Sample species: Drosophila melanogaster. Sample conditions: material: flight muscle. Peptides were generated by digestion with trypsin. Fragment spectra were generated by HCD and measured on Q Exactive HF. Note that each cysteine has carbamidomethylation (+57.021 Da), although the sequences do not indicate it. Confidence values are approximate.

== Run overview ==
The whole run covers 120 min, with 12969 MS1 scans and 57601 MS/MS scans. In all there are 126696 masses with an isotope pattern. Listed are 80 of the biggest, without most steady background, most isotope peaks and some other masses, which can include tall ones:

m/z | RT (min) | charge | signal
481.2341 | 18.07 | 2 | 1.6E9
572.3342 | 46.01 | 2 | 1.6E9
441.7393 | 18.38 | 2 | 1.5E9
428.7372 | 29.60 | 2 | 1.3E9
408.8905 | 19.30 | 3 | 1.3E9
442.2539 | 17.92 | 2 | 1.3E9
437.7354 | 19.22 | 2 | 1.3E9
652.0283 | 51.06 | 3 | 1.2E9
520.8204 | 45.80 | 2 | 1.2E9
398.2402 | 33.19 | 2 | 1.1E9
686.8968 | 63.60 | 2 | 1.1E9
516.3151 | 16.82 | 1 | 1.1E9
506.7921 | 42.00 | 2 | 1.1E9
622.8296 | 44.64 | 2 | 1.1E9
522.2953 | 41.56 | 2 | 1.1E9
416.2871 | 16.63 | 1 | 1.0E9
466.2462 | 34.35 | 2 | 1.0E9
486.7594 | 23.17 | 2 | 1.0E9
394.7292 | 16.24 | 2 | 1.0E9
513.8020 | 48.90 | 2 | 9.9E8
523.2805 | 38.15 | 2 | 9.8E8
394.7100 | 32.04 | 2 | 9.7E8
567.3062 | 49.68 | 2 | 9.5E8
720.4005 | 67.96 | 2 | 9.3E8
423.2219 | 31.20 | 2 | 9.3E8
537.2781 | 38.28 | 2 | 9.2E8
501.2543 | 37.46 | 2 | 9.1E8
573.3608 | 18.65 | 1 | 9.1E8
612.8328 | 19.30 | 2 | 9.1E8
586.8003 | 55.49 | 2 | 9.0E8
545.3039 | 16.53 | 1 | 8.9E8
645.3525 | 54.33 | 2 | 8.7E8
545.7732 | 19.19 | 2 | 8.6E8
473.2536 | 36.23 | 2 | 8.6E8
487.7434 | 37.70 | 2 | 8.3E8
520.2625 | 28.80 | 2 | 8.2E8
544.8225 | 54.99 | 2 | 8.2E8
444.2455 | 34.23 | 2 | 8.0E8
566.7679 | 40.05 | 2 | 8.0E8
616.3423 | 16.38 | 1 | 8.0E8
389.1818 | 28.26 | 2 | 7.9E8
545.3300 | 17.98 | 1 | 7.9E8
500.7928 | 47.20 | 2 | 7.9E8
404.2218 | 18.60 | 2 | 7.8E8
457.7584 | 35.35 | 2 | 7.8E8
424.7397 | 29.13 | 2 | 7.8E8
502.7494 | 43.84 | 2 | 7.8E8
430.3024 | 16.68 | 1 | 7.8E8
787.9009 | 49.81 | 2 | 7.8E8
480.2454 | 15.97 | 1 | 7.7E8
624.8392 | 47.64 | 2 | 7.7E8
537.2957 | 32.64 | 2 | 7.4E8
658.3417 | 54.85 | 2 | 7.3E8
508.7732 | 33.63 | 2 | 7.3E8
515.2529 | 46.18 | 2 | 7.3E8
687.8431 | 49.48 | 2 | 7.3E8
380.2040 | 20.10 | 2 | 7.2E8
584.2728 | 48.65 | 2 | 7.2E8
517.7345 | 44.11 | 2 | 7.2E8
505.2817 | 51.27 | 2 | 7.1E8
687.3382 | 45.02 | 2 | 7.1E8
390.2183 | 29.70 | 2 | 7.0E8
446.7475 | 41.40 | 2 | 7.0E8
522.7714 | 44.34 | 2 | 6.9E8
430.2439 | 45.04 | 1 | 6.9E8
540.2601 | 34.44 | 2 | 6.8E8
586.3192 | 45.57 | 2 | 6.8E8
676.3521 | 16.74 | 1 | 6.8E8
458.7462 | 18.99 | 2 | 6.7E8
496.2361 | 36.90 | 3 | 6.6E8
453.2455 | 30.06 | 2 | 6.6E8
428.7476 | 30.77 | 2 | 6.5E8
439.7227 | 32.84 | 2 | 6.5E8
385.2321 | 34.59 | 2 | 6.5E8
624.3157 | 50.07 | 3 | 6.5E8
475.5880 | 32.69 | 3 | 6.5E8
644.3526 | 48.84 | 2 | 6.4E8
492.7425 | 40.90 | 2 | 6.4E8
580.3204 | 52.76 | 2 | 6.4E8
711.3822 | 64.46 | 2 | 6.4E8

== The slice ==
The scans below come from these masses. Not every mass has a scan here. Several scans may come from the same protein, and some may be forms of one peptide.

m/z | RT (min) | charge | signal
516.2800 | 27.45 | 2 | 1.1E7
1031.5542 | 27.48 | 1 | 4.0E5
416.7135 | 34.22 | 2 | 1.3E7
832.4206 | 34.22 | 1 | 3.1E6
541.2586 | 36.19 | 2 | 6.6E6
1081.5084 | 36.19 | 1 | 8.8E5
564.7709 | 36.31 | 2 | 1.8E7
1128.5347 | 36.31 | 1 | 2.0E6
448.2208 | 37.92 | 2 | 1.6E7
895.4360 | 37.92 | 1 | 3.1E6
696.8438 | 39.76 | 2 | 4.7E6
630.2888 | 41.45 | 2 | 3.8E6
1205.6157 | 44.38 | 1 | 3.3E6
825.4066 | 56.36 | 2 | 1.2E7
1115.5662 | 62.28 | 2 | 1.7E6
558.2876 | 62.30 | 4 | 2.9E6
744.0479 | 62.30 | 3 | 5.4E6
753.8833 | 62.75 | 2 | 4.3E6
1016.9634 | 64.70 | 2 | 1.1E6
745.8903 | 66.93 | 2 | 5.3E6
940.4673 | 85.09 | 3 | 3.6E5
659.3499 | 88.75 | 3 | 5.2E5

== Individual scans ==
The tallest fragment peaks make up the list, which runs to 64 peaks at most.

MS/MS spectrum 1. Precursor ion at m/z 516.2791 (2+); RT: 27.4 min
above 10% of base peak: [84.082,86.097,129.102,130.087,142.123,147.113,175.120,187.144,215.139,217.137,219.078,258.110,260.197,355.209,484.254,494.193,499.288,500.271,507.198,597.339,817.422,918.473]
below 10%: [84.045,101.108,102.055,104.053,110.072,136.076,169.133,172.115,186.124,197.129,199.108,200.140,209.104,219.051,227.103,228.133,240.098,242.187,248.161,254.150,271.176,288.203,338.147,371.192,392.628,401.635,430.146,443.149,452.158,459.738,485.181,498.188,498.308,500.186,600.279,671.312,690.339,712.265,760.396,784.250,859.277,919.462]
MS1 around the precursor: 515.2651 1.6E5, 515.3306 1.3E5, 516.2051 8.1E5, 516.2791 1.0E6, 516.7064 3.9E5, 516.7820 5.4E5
Fragment ions: y1+ +K = 147.113; y3+ +HA = 355.209; y4+ +E = 484.254; y5+ +I = 597.339; y6+ +Y = 760.396; y7+ +G = 817.422; y8+ +T = 918.473; y8++ = 459.738; b2+ +IT = 215.139; y1-H2O+ = 129.102; y1-NH3+ = 130.087; y2-H2O+ = 200.140; b2-H2O+ = 197.129; b3-H2O+ = 254.150; a2+ = 187.144; int HA = 209.104; int EHA = 338.147; Imm-E-H2O = 84.045; Imm-K-NH3 = 84.082; Imm-L/I = 86.097; Imm-K = 101.108; Imm-E = 102.055; Imm-H = 110.072; Imm-Y = 136.076
Best candidate: ITGYIEHAK, near certain, 99%
From: Multifunctional fusion protein (P5CDh1, Q8T3P0)

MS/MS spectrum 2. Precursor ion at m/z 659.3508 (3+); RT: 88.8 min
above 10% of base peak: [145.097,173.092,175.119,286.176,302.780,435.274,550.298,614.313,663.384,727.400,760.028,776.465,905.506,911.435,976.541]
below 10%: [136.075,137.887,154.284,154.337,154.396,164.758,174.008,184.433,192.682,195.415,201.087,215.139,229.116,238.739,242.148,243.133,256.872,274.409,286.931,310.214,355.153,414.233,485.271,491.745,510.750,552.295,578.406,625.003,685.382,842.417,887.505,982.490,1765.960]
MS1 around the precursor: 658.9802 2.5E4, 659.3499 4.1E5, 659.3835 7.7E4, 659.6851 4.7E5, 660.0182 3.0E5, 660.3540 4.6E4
Fragment ions: y1+ +R = 175.119; y3+ +FI = 435.274; y4+ +D = 550.298; y5+ +I = 663.384; y6+ +L = 776.465; y7+ +E = 905.506; y8+ +A = 976.541; b2+ +TA = 173.092; b3+ +I = 286.176; b4+ +Q = 414.233; b5+ +A = 485.271; b6+ +E = 614.313; b7+ +I = 727.400; b8+ +D = 842.417; y7-H2O+ = 887.505; b9-H2O+ = 911.435; b10-H2O+ = 982.490; a2+ = 145.097; int AE = 201.087; int EI-CO = 215.139; int ID = 229.116; int IQ = 242.148; int EI = 243.133
Best candidate: TAIQAEIDSAAELIDFIR, near certain, 99%
From: Multifunctional fusion protein (P5CDh1, Q8T3P0)

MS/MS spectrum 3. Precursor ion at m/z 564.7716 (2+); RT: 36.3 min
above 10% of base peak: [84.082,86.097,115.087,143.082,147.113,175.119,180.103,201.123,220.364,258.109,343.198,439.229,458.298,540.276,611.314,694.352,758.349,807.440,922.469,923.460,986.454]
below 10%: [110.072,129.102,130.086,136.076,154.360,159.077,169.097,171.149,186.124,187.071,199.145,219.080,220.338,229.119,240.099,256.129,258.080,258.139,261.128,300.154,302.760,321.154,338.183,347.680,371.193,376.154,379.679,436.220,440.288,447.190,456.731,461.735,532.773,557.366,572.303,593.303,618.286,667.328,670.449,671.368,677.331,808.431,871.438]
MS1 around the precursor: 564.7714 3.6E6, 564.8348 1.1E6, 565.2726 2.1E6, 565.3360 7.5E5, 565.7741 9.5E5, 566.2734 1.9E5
Fragment ions: y1+ +R = 175.119; y2+ +Y = 338.183; y3+ +T = 439.229; y4+ +T = 540.276; y5+ +A = 611.314; y6+ +M(+15.99) = 758.349; y6++ = 379.679; y7+ +L = 871.438; y7++ = 436.220; y8+ +D = 986.454; b2+ +AA = 143.082; b3+ +D = 258.109; b4+ +L = 371.193; y2-NH3+ = 321.154; y5-H2O+ = 593.303; y6-CH4SO+ = 694.352; y6-CH4SO++ = 347.680; y7-CH4SO+ = 807.440; y8-CH4SO+ = 922.469; b3-H2O+ = 240.099; a2+ = 115.087; a4+ = 343.198; precursor-CH4SO++ = 532.773; int AD-CO = 159.077; int AD = 187.071; int DL-CO = 201.123; int M(+15.99)A = 219.080; int DL = 229.119; int LM(+15.99) = 261.128; int ADL = 300.154; int DLM(+15.99) = 376.154; int ADLM(+15.99) = 447.190; Imm-L/I = 86.097; Imm-Y = 136.076
Best candidate: AADLM(+15.99)ATTYR, near certain, 99%
From: Multifunctional fusion protein (P5CDh1, Q8T3P0)

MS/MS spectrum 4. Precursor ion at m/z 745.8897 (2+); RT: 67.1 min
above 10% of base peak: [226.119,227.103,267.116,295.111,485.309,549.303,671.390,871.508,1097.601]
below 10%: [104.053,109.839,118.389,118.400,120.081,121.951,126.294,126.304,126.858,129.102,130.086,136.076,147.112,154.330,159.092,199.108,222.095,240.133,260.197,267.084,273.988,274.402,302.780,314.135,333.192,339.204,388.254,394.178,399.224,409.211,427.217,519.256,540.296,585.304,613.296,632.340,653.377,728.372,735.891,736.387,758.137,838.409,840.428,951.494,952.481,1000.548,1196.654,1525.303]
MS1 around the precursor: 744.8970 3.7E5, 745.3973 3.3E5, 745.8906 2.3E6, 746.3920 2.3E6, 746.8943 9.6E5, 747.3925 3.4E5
Fragment ions: y1+ +K = 147.112; y2+ +I = 260.197; y3+ +Q = 388.254; y4+ +P = 485.309; y5+ +W = 671.390; y7+ +SL = 871.508; y8+ +E = 1000.548; y9+ +P = 1097.601; y9++ = 549.303; y10+ +V = 1196.654; b2+ +MY = 295.111; b3+ +V = 394.178; y1-H2O+ = 129.102; y1-NH3+ = 130.086; y9-H2O++ = 540.296; a2+ = 267.116; int PE-CO = 199.108; int PQ = 226.119; int PE = 227.103; int PES = 314.135; int PQI = 339.204; int PESL = 427.217; int PESLW = 613.296; Imm-M = 104.053; Imm-Y = 136.076; Imm-W = 159.092
Best candidate: MYVPESLWPQIK, near certain, 99%
From: Multifunctional fusion protein (P5CDh1, Q8T3P0)

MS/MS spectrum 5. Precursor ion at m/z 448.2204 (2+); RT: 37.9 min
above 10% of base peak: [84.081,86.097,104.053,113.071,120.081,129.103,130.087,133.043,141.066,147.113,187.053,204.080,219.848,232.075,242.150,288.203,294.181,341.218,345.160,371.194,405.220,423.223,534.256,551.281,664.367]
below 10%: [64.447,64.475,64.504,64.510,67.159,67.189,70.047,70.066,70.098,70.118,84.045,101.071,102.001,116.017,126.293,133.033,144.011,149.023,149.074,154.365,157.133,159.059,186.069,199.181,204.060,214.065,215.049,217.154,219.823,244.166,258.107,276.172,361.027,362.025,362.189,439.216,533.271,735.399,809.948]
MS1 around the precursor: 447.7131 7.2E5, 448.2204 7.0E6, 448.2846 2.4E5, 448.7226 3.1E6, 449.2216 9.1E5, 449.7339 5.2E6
Fragment ions: y1+ +K = 147.113; y2+ +F = 294.181; y3+ +E = 423.223; y4+ +Q = 551.281; y5+ +L = 664.367; y6+ +A = 735.399; b2+ +CA = 232.075; b3+ +L = 345.160; y1-H2O+ = 129.103; y1-NH3+ = 130.087; y2-H2O+ = 276.172; y4-H2O+ = 533.271; y4-NH3+ = 534.256; b2-H2O+ = 214.065; a1+ = 133.043; a2+ = 204.080; precursor-H2O++ = 439.216; int LQ = 242.150; int QE = 258.107; int LQE = 371.194; Imm-E-H2O = 84.045; Imm-K-NH3 = 84.081; Imm-L/I = 86.097; Imm-Q = 101.071; Imm-F = 120.081
Best candidate: CALQEFK, near certain, 99%
From: Multifunctional fusion protein (P5CDh1, Q8T3P0)

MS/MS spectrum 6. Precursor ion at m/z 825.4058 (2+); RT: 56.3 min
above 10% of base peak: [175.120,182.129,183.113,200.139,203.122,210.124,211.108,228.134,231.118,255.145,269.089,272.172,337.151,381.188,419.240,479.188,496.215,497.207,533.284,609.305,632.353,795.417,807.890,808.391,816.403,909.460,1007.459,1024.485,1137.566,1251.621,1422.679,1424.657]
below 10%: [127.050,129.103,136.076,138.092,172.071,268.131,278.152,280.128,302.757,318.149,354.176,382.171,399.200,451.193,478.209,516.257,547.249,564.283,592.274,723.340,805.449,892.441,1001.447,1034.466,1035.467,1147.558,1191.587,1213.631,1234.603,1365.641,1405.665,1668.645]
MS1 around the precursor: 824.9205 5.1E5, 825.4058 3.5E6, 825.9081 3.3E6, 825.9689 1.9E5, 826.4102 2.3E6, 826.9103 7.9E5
Fragment ions: y1+ +R = 175.120; y2+ +P = 272.172; y3+ +F = 419.240; y4+ +N = 533.284; y5+ +V = 632.353; y6+ +Y = 795.417; y7+ +N = 909.460; y8+ +D = 1024.485; y9+ +I = 1137.566; y10+ +N = 1251.621; y12+ +GN = 1422.679; b2+ +QV = 228.134; b4+ +GN = 399.200; y2-NH3+ = 255.145; y4-NH3+ = 516.257; y7-NH3+ = 892.441; y8-NH3+ = 1007.459; y12-NH3+ = 1405.665; b2-H2O+ = 210.124; b2-NH3+ = 211.108; b3-NH3+ = 268.131; b4-H2O+ = 381.188; b4-NH3+ = 382.171; b5-NH3+ = 496.215; b6-NH3+ = 609.305; b7-H2O+ = 723.340; a2+ = 200.139; precursor-H2O++ = 816.403; int GN = 172.071; Imm-Y = 136.076
Best candidate: QVGNNIDNYVNFPR, near certain, 99%
From: Multifunctional fusion protein (P5CDh1, Q8T3P0)

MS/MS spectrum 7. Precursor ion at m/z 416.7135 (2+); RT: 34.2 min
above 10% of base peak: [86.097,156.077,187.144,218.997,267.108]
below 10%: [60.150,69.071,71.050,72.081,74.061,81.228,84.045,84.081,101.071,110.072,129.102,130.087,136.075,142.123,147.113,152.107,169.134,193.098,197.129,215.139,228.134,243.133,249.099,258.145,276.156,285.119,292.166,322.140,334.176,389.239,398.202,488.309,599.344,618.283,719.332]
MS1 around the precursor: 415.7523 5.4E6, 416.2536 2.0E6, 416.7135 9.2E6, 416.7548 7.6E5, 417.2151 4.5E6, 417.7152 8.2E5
Compared with scan 1, the neutral mass is about 199.13 Da lighter. Shared peaks include scan 1's b2+. Shifted by that mass: scan 1's y3+ to 156.077 (y1+ here), y4+ to 285.119 (y2+ here), y5+ to 398.202 (y3+ here), y7+ to 618.283 (y5+ here), y8+ to 719.332 (y6+ here).
Fragment ions: y1+ +H = 156.077; y2+ +E = 285.119; y3+ +I = 398.202; y5+ +GY = 618.283; y6+ +T = 719.332; b2+ +IT = 215.139; y2-H2O+ = 267.108; b2-H2O+ = 197.129; a2+ = 187.144; int IE = 243.133; int TGY = 322.140; int GYI = 334.176; Imm-T = 74.061; Imm-E-H2O = 84.045; Imm-L/I = 86.097; Imm-H = 110.072; Imm-Y = 136.075
Best candidate: ITGYIEH, near certain, 98%
From: Multifunctional fusion protein (P5CDh1, Q8T3P0)

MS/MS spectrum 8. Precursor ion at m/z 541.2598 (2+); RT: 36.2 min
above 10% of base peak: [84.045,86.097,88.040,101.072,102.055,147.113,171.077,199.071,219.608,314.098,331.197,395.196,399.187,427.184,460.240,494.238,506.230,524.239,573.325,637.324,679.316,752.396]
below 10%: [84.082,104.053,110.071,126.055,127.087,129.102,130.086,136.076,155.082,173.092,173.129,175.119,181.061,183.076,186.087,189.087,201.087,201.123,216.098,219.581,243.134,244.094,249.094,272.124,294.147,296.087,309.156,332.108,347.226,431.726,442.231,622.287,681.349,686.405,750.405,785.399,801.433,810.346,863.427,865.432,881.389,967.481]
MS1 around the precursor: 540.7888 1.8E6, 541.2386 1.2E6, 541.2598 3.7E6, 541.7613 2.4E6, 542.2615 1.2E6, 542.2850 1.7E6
Fragment ions: y1+ +K = 147.113; y2+ +M(+15.99) = 294.147; y3+ +T = 395.196; y4+ +E = 524.239; y5+ +L = 637.324; y6+ +L = 750.405; y7+ +D = 865.432; b3+ +ESD = 332.108; y1-H2O+ = 129.102; y1-NH3+ = 130.086; y3-CH4SO+ = 331.197; y4-CH4SO+ = 460.240; y4-H2O+ = 506.230; y5-CH4SO+ = 573.325; y6-CH4SO+ = 686.405; y7-CH4SO+ = 801.433; b2-H2O+ = 199.071; b3-H2O+ = 314.098; b4-H2O+ = 427.184; a1+ = 102.055; a2+ = 189.087; int LE = 243.134; Imm-E-H2O = 84.045; Imm-K-NH3 = 84.082; Imm-L/I = 86.097; Imm-D = 88.040; Imm-M = 104.053
Best candidate: ESDLLETM(+15.99)K, near certain, 99%
From: Multifunctional fusion protein (P5CDh1, Q8T3P0)

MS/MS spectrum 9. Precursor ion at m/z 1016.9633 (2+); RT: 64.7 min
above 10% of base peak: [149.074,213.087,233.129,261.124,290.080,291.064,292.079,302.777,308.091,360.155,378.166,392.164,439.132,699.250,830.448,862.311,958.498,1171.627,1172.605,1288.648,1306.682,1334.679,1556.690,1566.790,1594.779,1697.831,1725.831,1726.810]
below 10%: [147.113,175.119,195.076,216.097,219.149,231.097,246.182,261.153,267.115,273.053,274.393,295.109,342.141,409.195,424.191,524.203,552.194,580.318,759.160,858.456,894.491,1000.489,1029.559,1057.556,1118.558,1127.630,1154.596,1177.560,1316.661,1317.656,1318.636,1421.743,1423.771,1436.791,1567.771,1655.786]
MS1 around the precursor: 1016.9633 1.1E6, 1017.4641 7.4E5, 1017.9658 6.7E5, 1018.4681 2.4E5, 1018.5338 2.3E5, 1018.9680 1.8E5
Fragment ions: y2+ +CE = 308.091; y3+ +M = 439.132; y5+ +PY = 699.250; y6+ +Y = 862.311; y12+ = 1556.690; b2+ +ET = 231.097; b3+ +F = 378.166; b8+ = 958.498; b11+ +VNY = 1334.679; b13+ +PY = 1594.779; b14+ +M = 1725.831; y2-H2O+ = 290.080; b2-H2O+ = 213.087; b3-H2O+ = 360.155; b10-NH3+ = 1154.596; b11-H2O+ = 1316.661; b11-NH3+ = 1317.656; a11+ = 1306.682; a13+ = 1566.790; a14+ = 1697.831; int YP-CO = 233.129; int YP = 261.124; int YM-CO = 267.115; int MC = 292.079; int YM = 295.109; int PYM = 392.164; int PYMC = 552.194
Best candidate: ETFVPLRDVNYPYMCE, near certain, 99%
From: Multifunctional fusion protein (P5CDh1, Q8T3P0)

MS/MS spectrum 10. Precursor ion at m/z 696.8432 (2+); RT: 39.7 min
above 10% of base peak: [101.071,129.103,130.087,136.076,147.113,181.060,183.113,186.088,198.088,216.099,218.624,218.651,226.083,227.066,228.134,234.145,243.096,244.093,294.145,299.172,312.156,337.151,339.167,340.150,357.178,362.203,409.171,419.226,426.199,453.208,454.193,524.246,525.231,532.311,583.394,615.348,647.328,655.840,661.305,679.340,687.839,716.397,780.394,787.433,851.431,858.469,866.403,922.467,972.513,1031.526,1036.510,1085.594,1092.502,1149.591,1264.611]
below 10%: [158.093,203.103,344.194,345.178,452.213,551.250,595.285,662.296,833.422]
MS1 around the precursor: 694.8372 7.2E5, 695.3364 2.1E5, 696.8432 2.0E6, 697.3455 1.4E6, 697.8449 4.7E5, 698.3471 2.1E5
Fragment ions: y1+ +K = 147.113; y2+ +S = 234.145; y3+ +Q = 362.203; y4+ +G = 419.226; y5+ +L = 532.311; y6+ +M(+15.99) = 679.340; y7+ +T = 780.394; y8+ +A = 851.431; y9+ +A = 922.467; y10+ +N = 1036.510; y11+ +L = 1149.591; y12+ +D = 1264.611; b2+ +QD = 244.093; b3+ +L = 357.178; y1-H2O+ = 129.103; y1-NH3+ = 130.087; y3-H2O+ = 344.194; y3-NH3+ = 345.178; y6-CH4SO+ = 615.348; y7-CH4SO+ = 716.397; y8-CH4SO+ = 787.433; y8-H2O+ = 833.422; y9-CH4SO+ = 858.469; y10-CH4SO+ = 972.513; y11-CH4SO+ = 1085.594; b2-H2O+ = 226.083; b2-NH3+ = 227.066; b3-H2O+ = 339.167; b3-NH3+ = 340.150; b4-H2O+ = 453.208; b4-NH3+ = 454.193; b5-H2O+ = 524.246; b5-NH3+ = 525.231; b6-H2O+ = 595.285; a1+ = 101.071; a2+ = 216.099; precursor-H2O++ = 687.839; int NA-CO = 158.093; int NA = 186.088; int LN = 228.134; int LNA = 299.172
Best candidate: QDLNAATM(+15.99)LGQSK, near certain, 99%
From: Multifunctional fusion protein (P5CDh1, Q8T3P0)

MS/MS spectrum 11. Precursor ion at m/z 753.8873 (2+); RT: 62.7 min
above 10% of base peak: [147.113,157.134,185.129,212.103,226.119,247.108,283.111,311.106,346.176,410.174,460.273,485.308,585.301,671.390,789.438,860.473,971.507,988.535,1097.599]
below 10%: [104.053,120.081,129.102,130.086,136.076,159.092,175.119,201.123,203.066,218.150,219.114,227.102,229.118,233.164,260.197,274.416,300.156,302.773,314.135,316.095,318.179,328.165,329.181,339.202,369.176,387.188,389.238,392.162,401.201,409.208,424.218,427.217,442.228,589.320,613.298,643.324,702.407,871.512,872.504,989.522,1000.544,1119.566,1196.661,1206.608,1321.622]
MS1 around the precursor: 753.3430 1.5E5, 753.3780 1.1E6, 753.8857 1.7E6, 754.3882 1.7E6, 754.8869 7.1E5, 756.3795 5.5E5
Against scan 4, this peptide measures about 16.00 Da heavier. Recurring here: scan 4's y1+, y2+, y4+, y5+, y8+, y9+ and y10+. Shifted by that mass: scan 4's b2+ to 311.106, b3+ to 410.174.
Fragment ions: y1+ +K = 147.113; y2+ +I = 260.197; y4+ +PQ = 485.308; y5+ +W = 671.390; y8+ +ESL = 1000.544; y9+ +P = 1097.599; y10+ +V = 1196.661; b2+ +M(+15.99)Y = 311.106; b3+ +V = 410.174; y1-H2O+ = 129.102; y1-NH3+ = 130.086; b2-CH4SO+ = 247.108; b3-CH4SO+ = 346.176; b3-H2O+ = 392.162; a2+ = 283.111; int SL = 201.123; int PQ = 226.119; int PE = 227.102; int PES = 314.135; int PQI = 339.202; int PESL = 427.217; int PESLW = 613.298; Imm-M = 104.053; Imm-Y = 136.076; Imm-W = 159.092
Best candidate: M(+15.99)YVPESLWPQIK, near certain, 99%
From: Multifunctional fusion protein (P5CDh1, Q8T3P0)

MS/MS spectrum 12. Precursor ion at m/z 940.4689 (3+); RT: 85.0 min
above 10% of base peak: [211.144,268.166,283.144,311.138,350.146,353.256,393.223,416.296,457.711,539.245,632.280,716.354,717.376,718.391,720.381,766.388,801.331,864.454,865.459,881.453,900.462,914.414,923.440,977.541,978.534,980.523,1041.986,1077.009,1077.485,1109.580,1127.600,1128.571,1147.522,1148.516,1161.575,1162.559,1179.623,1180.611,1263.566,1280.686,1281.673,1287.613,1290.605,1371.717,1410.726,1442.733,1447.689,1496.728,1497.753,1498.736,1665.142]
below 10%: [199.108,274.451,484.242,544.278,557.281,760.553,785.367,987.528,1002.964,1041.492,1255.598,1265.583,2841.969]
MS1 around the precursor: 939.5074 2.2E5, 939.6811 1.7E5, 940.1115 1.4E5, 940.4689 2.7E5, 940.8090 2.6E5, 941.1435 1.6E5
Fragment ions: y4+ = 544.278; y6+ +TA = 716.354; y9+ +SAI = 987.528; y11+ +SS = 1161.575; y13+ +PL = 1371.717; y14+ +A = 1442.733; b6+ = 801.331; b7+ +I = 914.414; b7++ = 457.711; b8+ +Y = 1077.485; b8++ = 539.245; b9+ +W = 1263.566; b9++ = 632.280; b11+ +LA = 1447.689
Best candidate: HFESNWIYWLAPLSSSAITAYAYK via the M+1 peak, very likely, 90%
From: Entomoglyceroporin 4, isoform F (Eglp4, A0A0B4KFZ1)

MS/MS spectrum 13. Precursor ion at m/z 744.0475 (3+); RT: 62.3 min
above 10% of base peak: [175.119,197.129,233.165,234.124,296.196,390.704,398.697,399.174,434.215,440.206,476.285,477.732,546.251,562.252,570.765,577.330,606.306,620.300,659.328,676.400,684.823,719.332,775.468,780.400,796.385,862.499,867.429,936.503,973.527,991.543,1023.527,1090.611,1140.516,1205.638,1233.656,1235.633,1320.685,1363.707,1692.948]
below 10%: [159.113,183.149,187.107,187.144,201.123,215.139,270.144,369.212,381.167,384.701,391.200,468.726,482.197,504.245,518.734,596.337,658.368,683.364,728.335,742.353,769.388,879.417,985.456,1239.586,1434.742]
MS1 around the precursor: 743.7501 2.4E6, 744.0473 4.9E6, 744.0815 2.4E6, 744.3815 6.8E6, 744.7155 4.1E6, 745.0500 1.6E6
Fragment ions: y1+ +R = 175.119; y4+ +STI = 476.285; y5+ +T = 577.330; y6+ +V = 676.400; y7+ +V = 775.468; y8+ +S = 862.499; y9+ +E = 991.543; y10+ +V = 1090.611; y11+ +D = 1205.638; y13+ +SA = 1363.707; y14+ +A = 1434.742; b3+ +NFH = 399.174; b4+ +F = 546.251; b5+ +I = 659.328; b6+ +H = 796.385; b6++ = 398.697; b7+ +A = 867.429; b7++ = 434.215; b8++ +S = 477.732; b10+ +AD = 1140.516; b10++ = 570.765; b11+ +V = 1239.586; b11++ = 620.300; b12++ +E = 684.823; b13++ +S = 728.335; y9-H2O+ = 973.527; b3-H2O+ = 381.167; b8-H2O++ = 468.726; b9-H2O++ = 504.245; b10-NH3++ = 562.252; b13-H2O++ = 719.332; a2+ = 234.124; int SV-CO = 159.113; int SV = 187.107; int VT = 201.123
Best candidate: NFHFIHASADVESVVTSTIR, near certain, 99%
From: Multifunctional fusion protein (P5CDh1, Q8T3P0)
Likely co-fragmented peptide: ITVPTAVNLSPISGVPEEHIR, charge 3, m/z 743.75; its peaks: b2+ = 215.139; y6+ = 780.400; y9+ = 1023.527; y11+ = 1233.656; y12+ = 1320.685

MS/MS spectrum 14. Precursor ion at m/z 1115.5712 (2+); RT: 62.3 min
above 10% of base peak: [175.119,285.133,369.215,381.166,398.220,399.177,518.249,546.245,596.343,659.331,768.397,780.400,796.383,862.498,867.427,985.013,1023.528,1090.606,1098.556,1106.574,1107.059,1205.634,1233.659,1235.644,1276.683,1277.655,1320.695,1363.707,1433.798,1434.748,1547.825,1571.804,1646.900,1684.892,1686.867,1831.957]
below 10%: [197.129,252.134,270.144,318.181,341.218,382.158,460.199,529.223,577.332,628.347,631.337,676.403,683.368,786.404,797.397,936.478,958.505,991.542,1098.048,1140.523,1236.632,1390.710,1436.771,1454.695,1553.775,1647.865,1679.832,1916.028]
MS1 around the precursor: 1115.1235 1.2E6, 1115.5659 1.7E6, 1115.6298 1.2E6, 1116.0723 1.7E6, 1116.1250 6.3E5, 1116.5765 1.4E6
Same neutral mass as scan 13, at another charge and at about the same time. The peaks in common include that scan's y5+, y6+, y8+, y9+, y10+, y11+, y13+ and y14+.
Fragment ions: y1+ +R = 175.119; y5+ = 577.332; y6+ +V = 676.403; y8+ +SV = 862.498; y9+ +E = 991.542; y10+ +V = 1090.606; y11+ +D = 1205.634; y12+ +A = 1276.683; y13+ +S = 1363.707; y14+ +A = 1434.748; y15+ +H = 1571.804; y15++ = 786.404; y16+ +I = 1684.892; y17+ +F = 1831.957; y18++ +H = 985.013; b3+ +NFH = 399.177; b4+ +F = 546.245; b5+ +I = 659.331; b6+ +H = 796.383; b7+ +A = 867.427; b10+ +SAD = 1140.523; b3-H2O+ = 381.166; b4-NH3+ = 529.223; a4+ = 518.249; a5+ = 631.337; a6+ = 768.397; precursor-H2O++ = 1106.574; precursor-NH3++ = 1107.059; int FH = 285.133; int HFI = 398.220
Best candidate: NFHFIHASADVESVVTSTIR, near certain, 99%
From: Multifunctional fusion protein (P5CDh1, Q8T3P0)
Likely co-fragmented peptide: ITVPTAVNLSPISGVPEEHIR, charge 2, m/z 1115.12; its peaks: y6+ = 780.400; y9+ = 1023.528; y11+ = 1233.659; y12+ = 1320.695; y14+ = 1547.825; y18+ = 1916.028

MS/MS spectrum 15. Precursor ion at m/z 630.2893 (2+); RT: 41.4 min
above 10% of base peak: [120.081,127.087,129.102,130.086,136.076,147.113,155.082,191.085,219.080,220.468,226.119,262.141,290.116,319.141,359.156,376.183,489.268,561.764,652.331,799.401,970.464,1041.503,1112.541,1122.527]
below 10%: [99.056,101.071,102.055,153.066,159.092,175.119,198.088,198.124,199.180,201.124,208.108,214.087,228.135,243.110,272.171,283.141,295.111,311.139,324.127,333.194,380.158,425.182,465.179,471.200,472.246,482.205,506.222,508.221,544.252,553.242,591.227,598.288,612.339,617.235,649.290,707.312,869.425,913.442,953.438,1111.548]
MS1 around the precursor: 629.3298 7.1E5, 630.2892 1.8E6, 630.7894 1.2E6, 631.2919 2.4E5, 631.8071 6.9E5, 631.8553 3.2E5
Fragment ions: y1+ +K = 147.113; y2+ +D = 262.141; y3+ +N = 376.183; y4+ +I = 489.268; y5+ +Y = 652.331; y6+ +F = 799.401; y7+ +N = 913.442; y8+ +G = 970.464; y9+ +A = 1041.503; y10+ +A = 1112.541; b2+ +M(+15.99)A = 219.080; b3+ +A = 290.116; y1-H2O+ = 129.102; y1-NH3+ = 130.086; y3-NH3+ = 359.156; y8-NH3+ = 953.438; b2-CH4SO+ = 155.082; b3-CH4SO+ = 226.119; b4-CH4SO+ = 283.141; b6-CH4SO+ = 544.252; b6-NH3+ = 591.227; b7-CH4SO+ = 707.312; a2+ = 191.085; precursor-CH4SO++ = 598.288; int IN = 228.135; int AGN = 243.110; int FY = 311.139; int GNF = 319.141; int NFY = 425.182; int GNFY = 482.205; int YIND = 506.222; Imm-F = 120.081; Imm-Y = 136.076
Best candidate: M(+15.99)AAGNFYINDK, near certain, 99%
From: Multifunctional fusion protein (P5CDh1, Q8T3P0)

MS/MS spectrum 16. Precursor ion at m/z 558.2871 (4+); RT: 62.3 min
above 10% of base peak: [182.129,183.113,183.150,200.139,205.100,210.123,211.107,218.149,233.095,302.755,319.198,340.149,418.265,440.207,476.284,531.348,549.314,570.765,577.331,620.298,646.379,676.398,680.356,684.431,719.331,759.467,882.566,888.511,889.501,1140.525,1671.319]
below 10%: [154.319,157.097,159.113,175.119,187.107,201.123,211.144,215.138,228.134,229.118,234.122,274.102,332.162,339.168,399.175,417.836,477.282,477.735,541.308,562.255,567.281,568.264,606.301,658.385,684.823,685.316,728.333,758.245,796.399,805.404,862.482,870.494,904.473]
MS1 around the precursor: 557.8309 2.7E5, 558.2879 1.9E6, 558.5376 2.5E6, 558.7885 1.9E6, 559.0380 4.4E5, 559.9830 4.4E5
The same neutral mass as scan 13, in a different charge state and at about the same time. The peaks in common include that scan's b10++, b11++, b12++, b13++, y1+, y4+, y5+ and y6+.
Fragment ions: y1+ +R = 175.119; y4+ +STI = 476.284; y5+ +T = 577.331; y6+ +V = 676.398; b3+ +NFH = 399.175; b6+ +FIH = 796.399; b8++ +AS = 477.735; b10+ +AD = 1140.525; b10++ = 570.765; b11++ +V = 620.298; b12++ +E = 684.823; b13++ +S = 728.333; y6-H2O+ = 658.385; b10-NH3++ = 562.255; b13-H2O++ = 719.331; a2+ = 234.122; int SAD = 274.102
Best candidate: NFHFIHASADVESVVTSTIR, near certain, 99%
From: Multifunctional fusion protein (P5CDh1, Q8T3P0)

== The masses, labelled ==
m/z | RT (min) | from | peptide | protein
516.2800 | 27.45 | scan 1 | ITGYIEHAK | P5CDh1
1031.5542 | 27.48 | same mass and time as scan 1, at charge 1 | ITGYIEHAK | P5CDh1
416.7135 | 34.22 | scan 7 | ITGYIEH | P5CDh1
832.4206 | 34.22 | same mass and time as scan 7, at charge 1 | ITGYIEH | P5CDh1
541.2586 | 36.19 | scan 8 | ESDLLETM(+15.99)K | P5CDh1
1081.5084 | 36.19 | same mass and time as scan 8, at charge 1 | ESDLLETM(+15.99)K | P5CDh1
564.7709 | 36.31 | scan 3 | AADLM(+15.99)ATTYR | P5CDh1
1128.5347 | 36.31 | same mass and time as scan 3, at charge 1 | AADLM(+15.99)ATTYR | P5CDh1
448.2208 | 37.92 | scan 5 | CALQEFK | P5CDh1
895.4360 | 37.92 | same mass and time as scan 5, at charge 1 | CALQEFK | P5CDh1
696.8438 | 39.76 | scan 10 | QDLNAATM(+15.99)LGQSK | P5CDh1
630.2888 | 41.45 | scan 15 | M(+15.99)AAGNFYINDK | P5CDh1
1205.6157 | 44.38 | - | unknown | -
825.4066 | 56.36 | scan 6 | QVGNNIDNYVNFPR | P5CDh1
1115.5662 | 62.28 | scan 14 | NFHFIHASADVESVVTSTIR | P5CDh1
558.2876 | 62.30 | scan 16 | NFHFIHASADVESVVTSTIR | P5CDh1
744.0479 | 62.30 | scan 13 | NFHFIHASADVESVVTSTIR | P5CDh1
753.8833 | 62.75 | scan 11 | M(+15.99)YVPESLWPQIK | P5CDh1
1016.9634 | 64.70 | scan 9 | ETFVPLRDVNYPYMCE | P5CDh1
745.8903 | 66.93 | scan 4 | MYVPESLWPQIK | P5CDh1
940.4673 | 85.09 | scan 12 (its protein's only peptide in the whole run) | HFESNWIYWLAPLSSSAITAYAYK via the M+1 peak | Eglp4 (rests on one peptide)
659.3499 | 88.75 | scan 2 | TAIQAEIDSAAELIDFIR | P5CDh1

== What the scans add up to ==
- Scans 1, 2, 3, 4, 5, 6, 7, 8, 9, 10, 11, 13, 14, 15 and 16: 12 peptides of Multifunctional fusion protein (P5CDh1, Q8T3P0). These scans cover residues 140-180, 308-321, 330-349, 365-376, 410-418, 470-478, 502-519 and 559-574 of its 574 residues.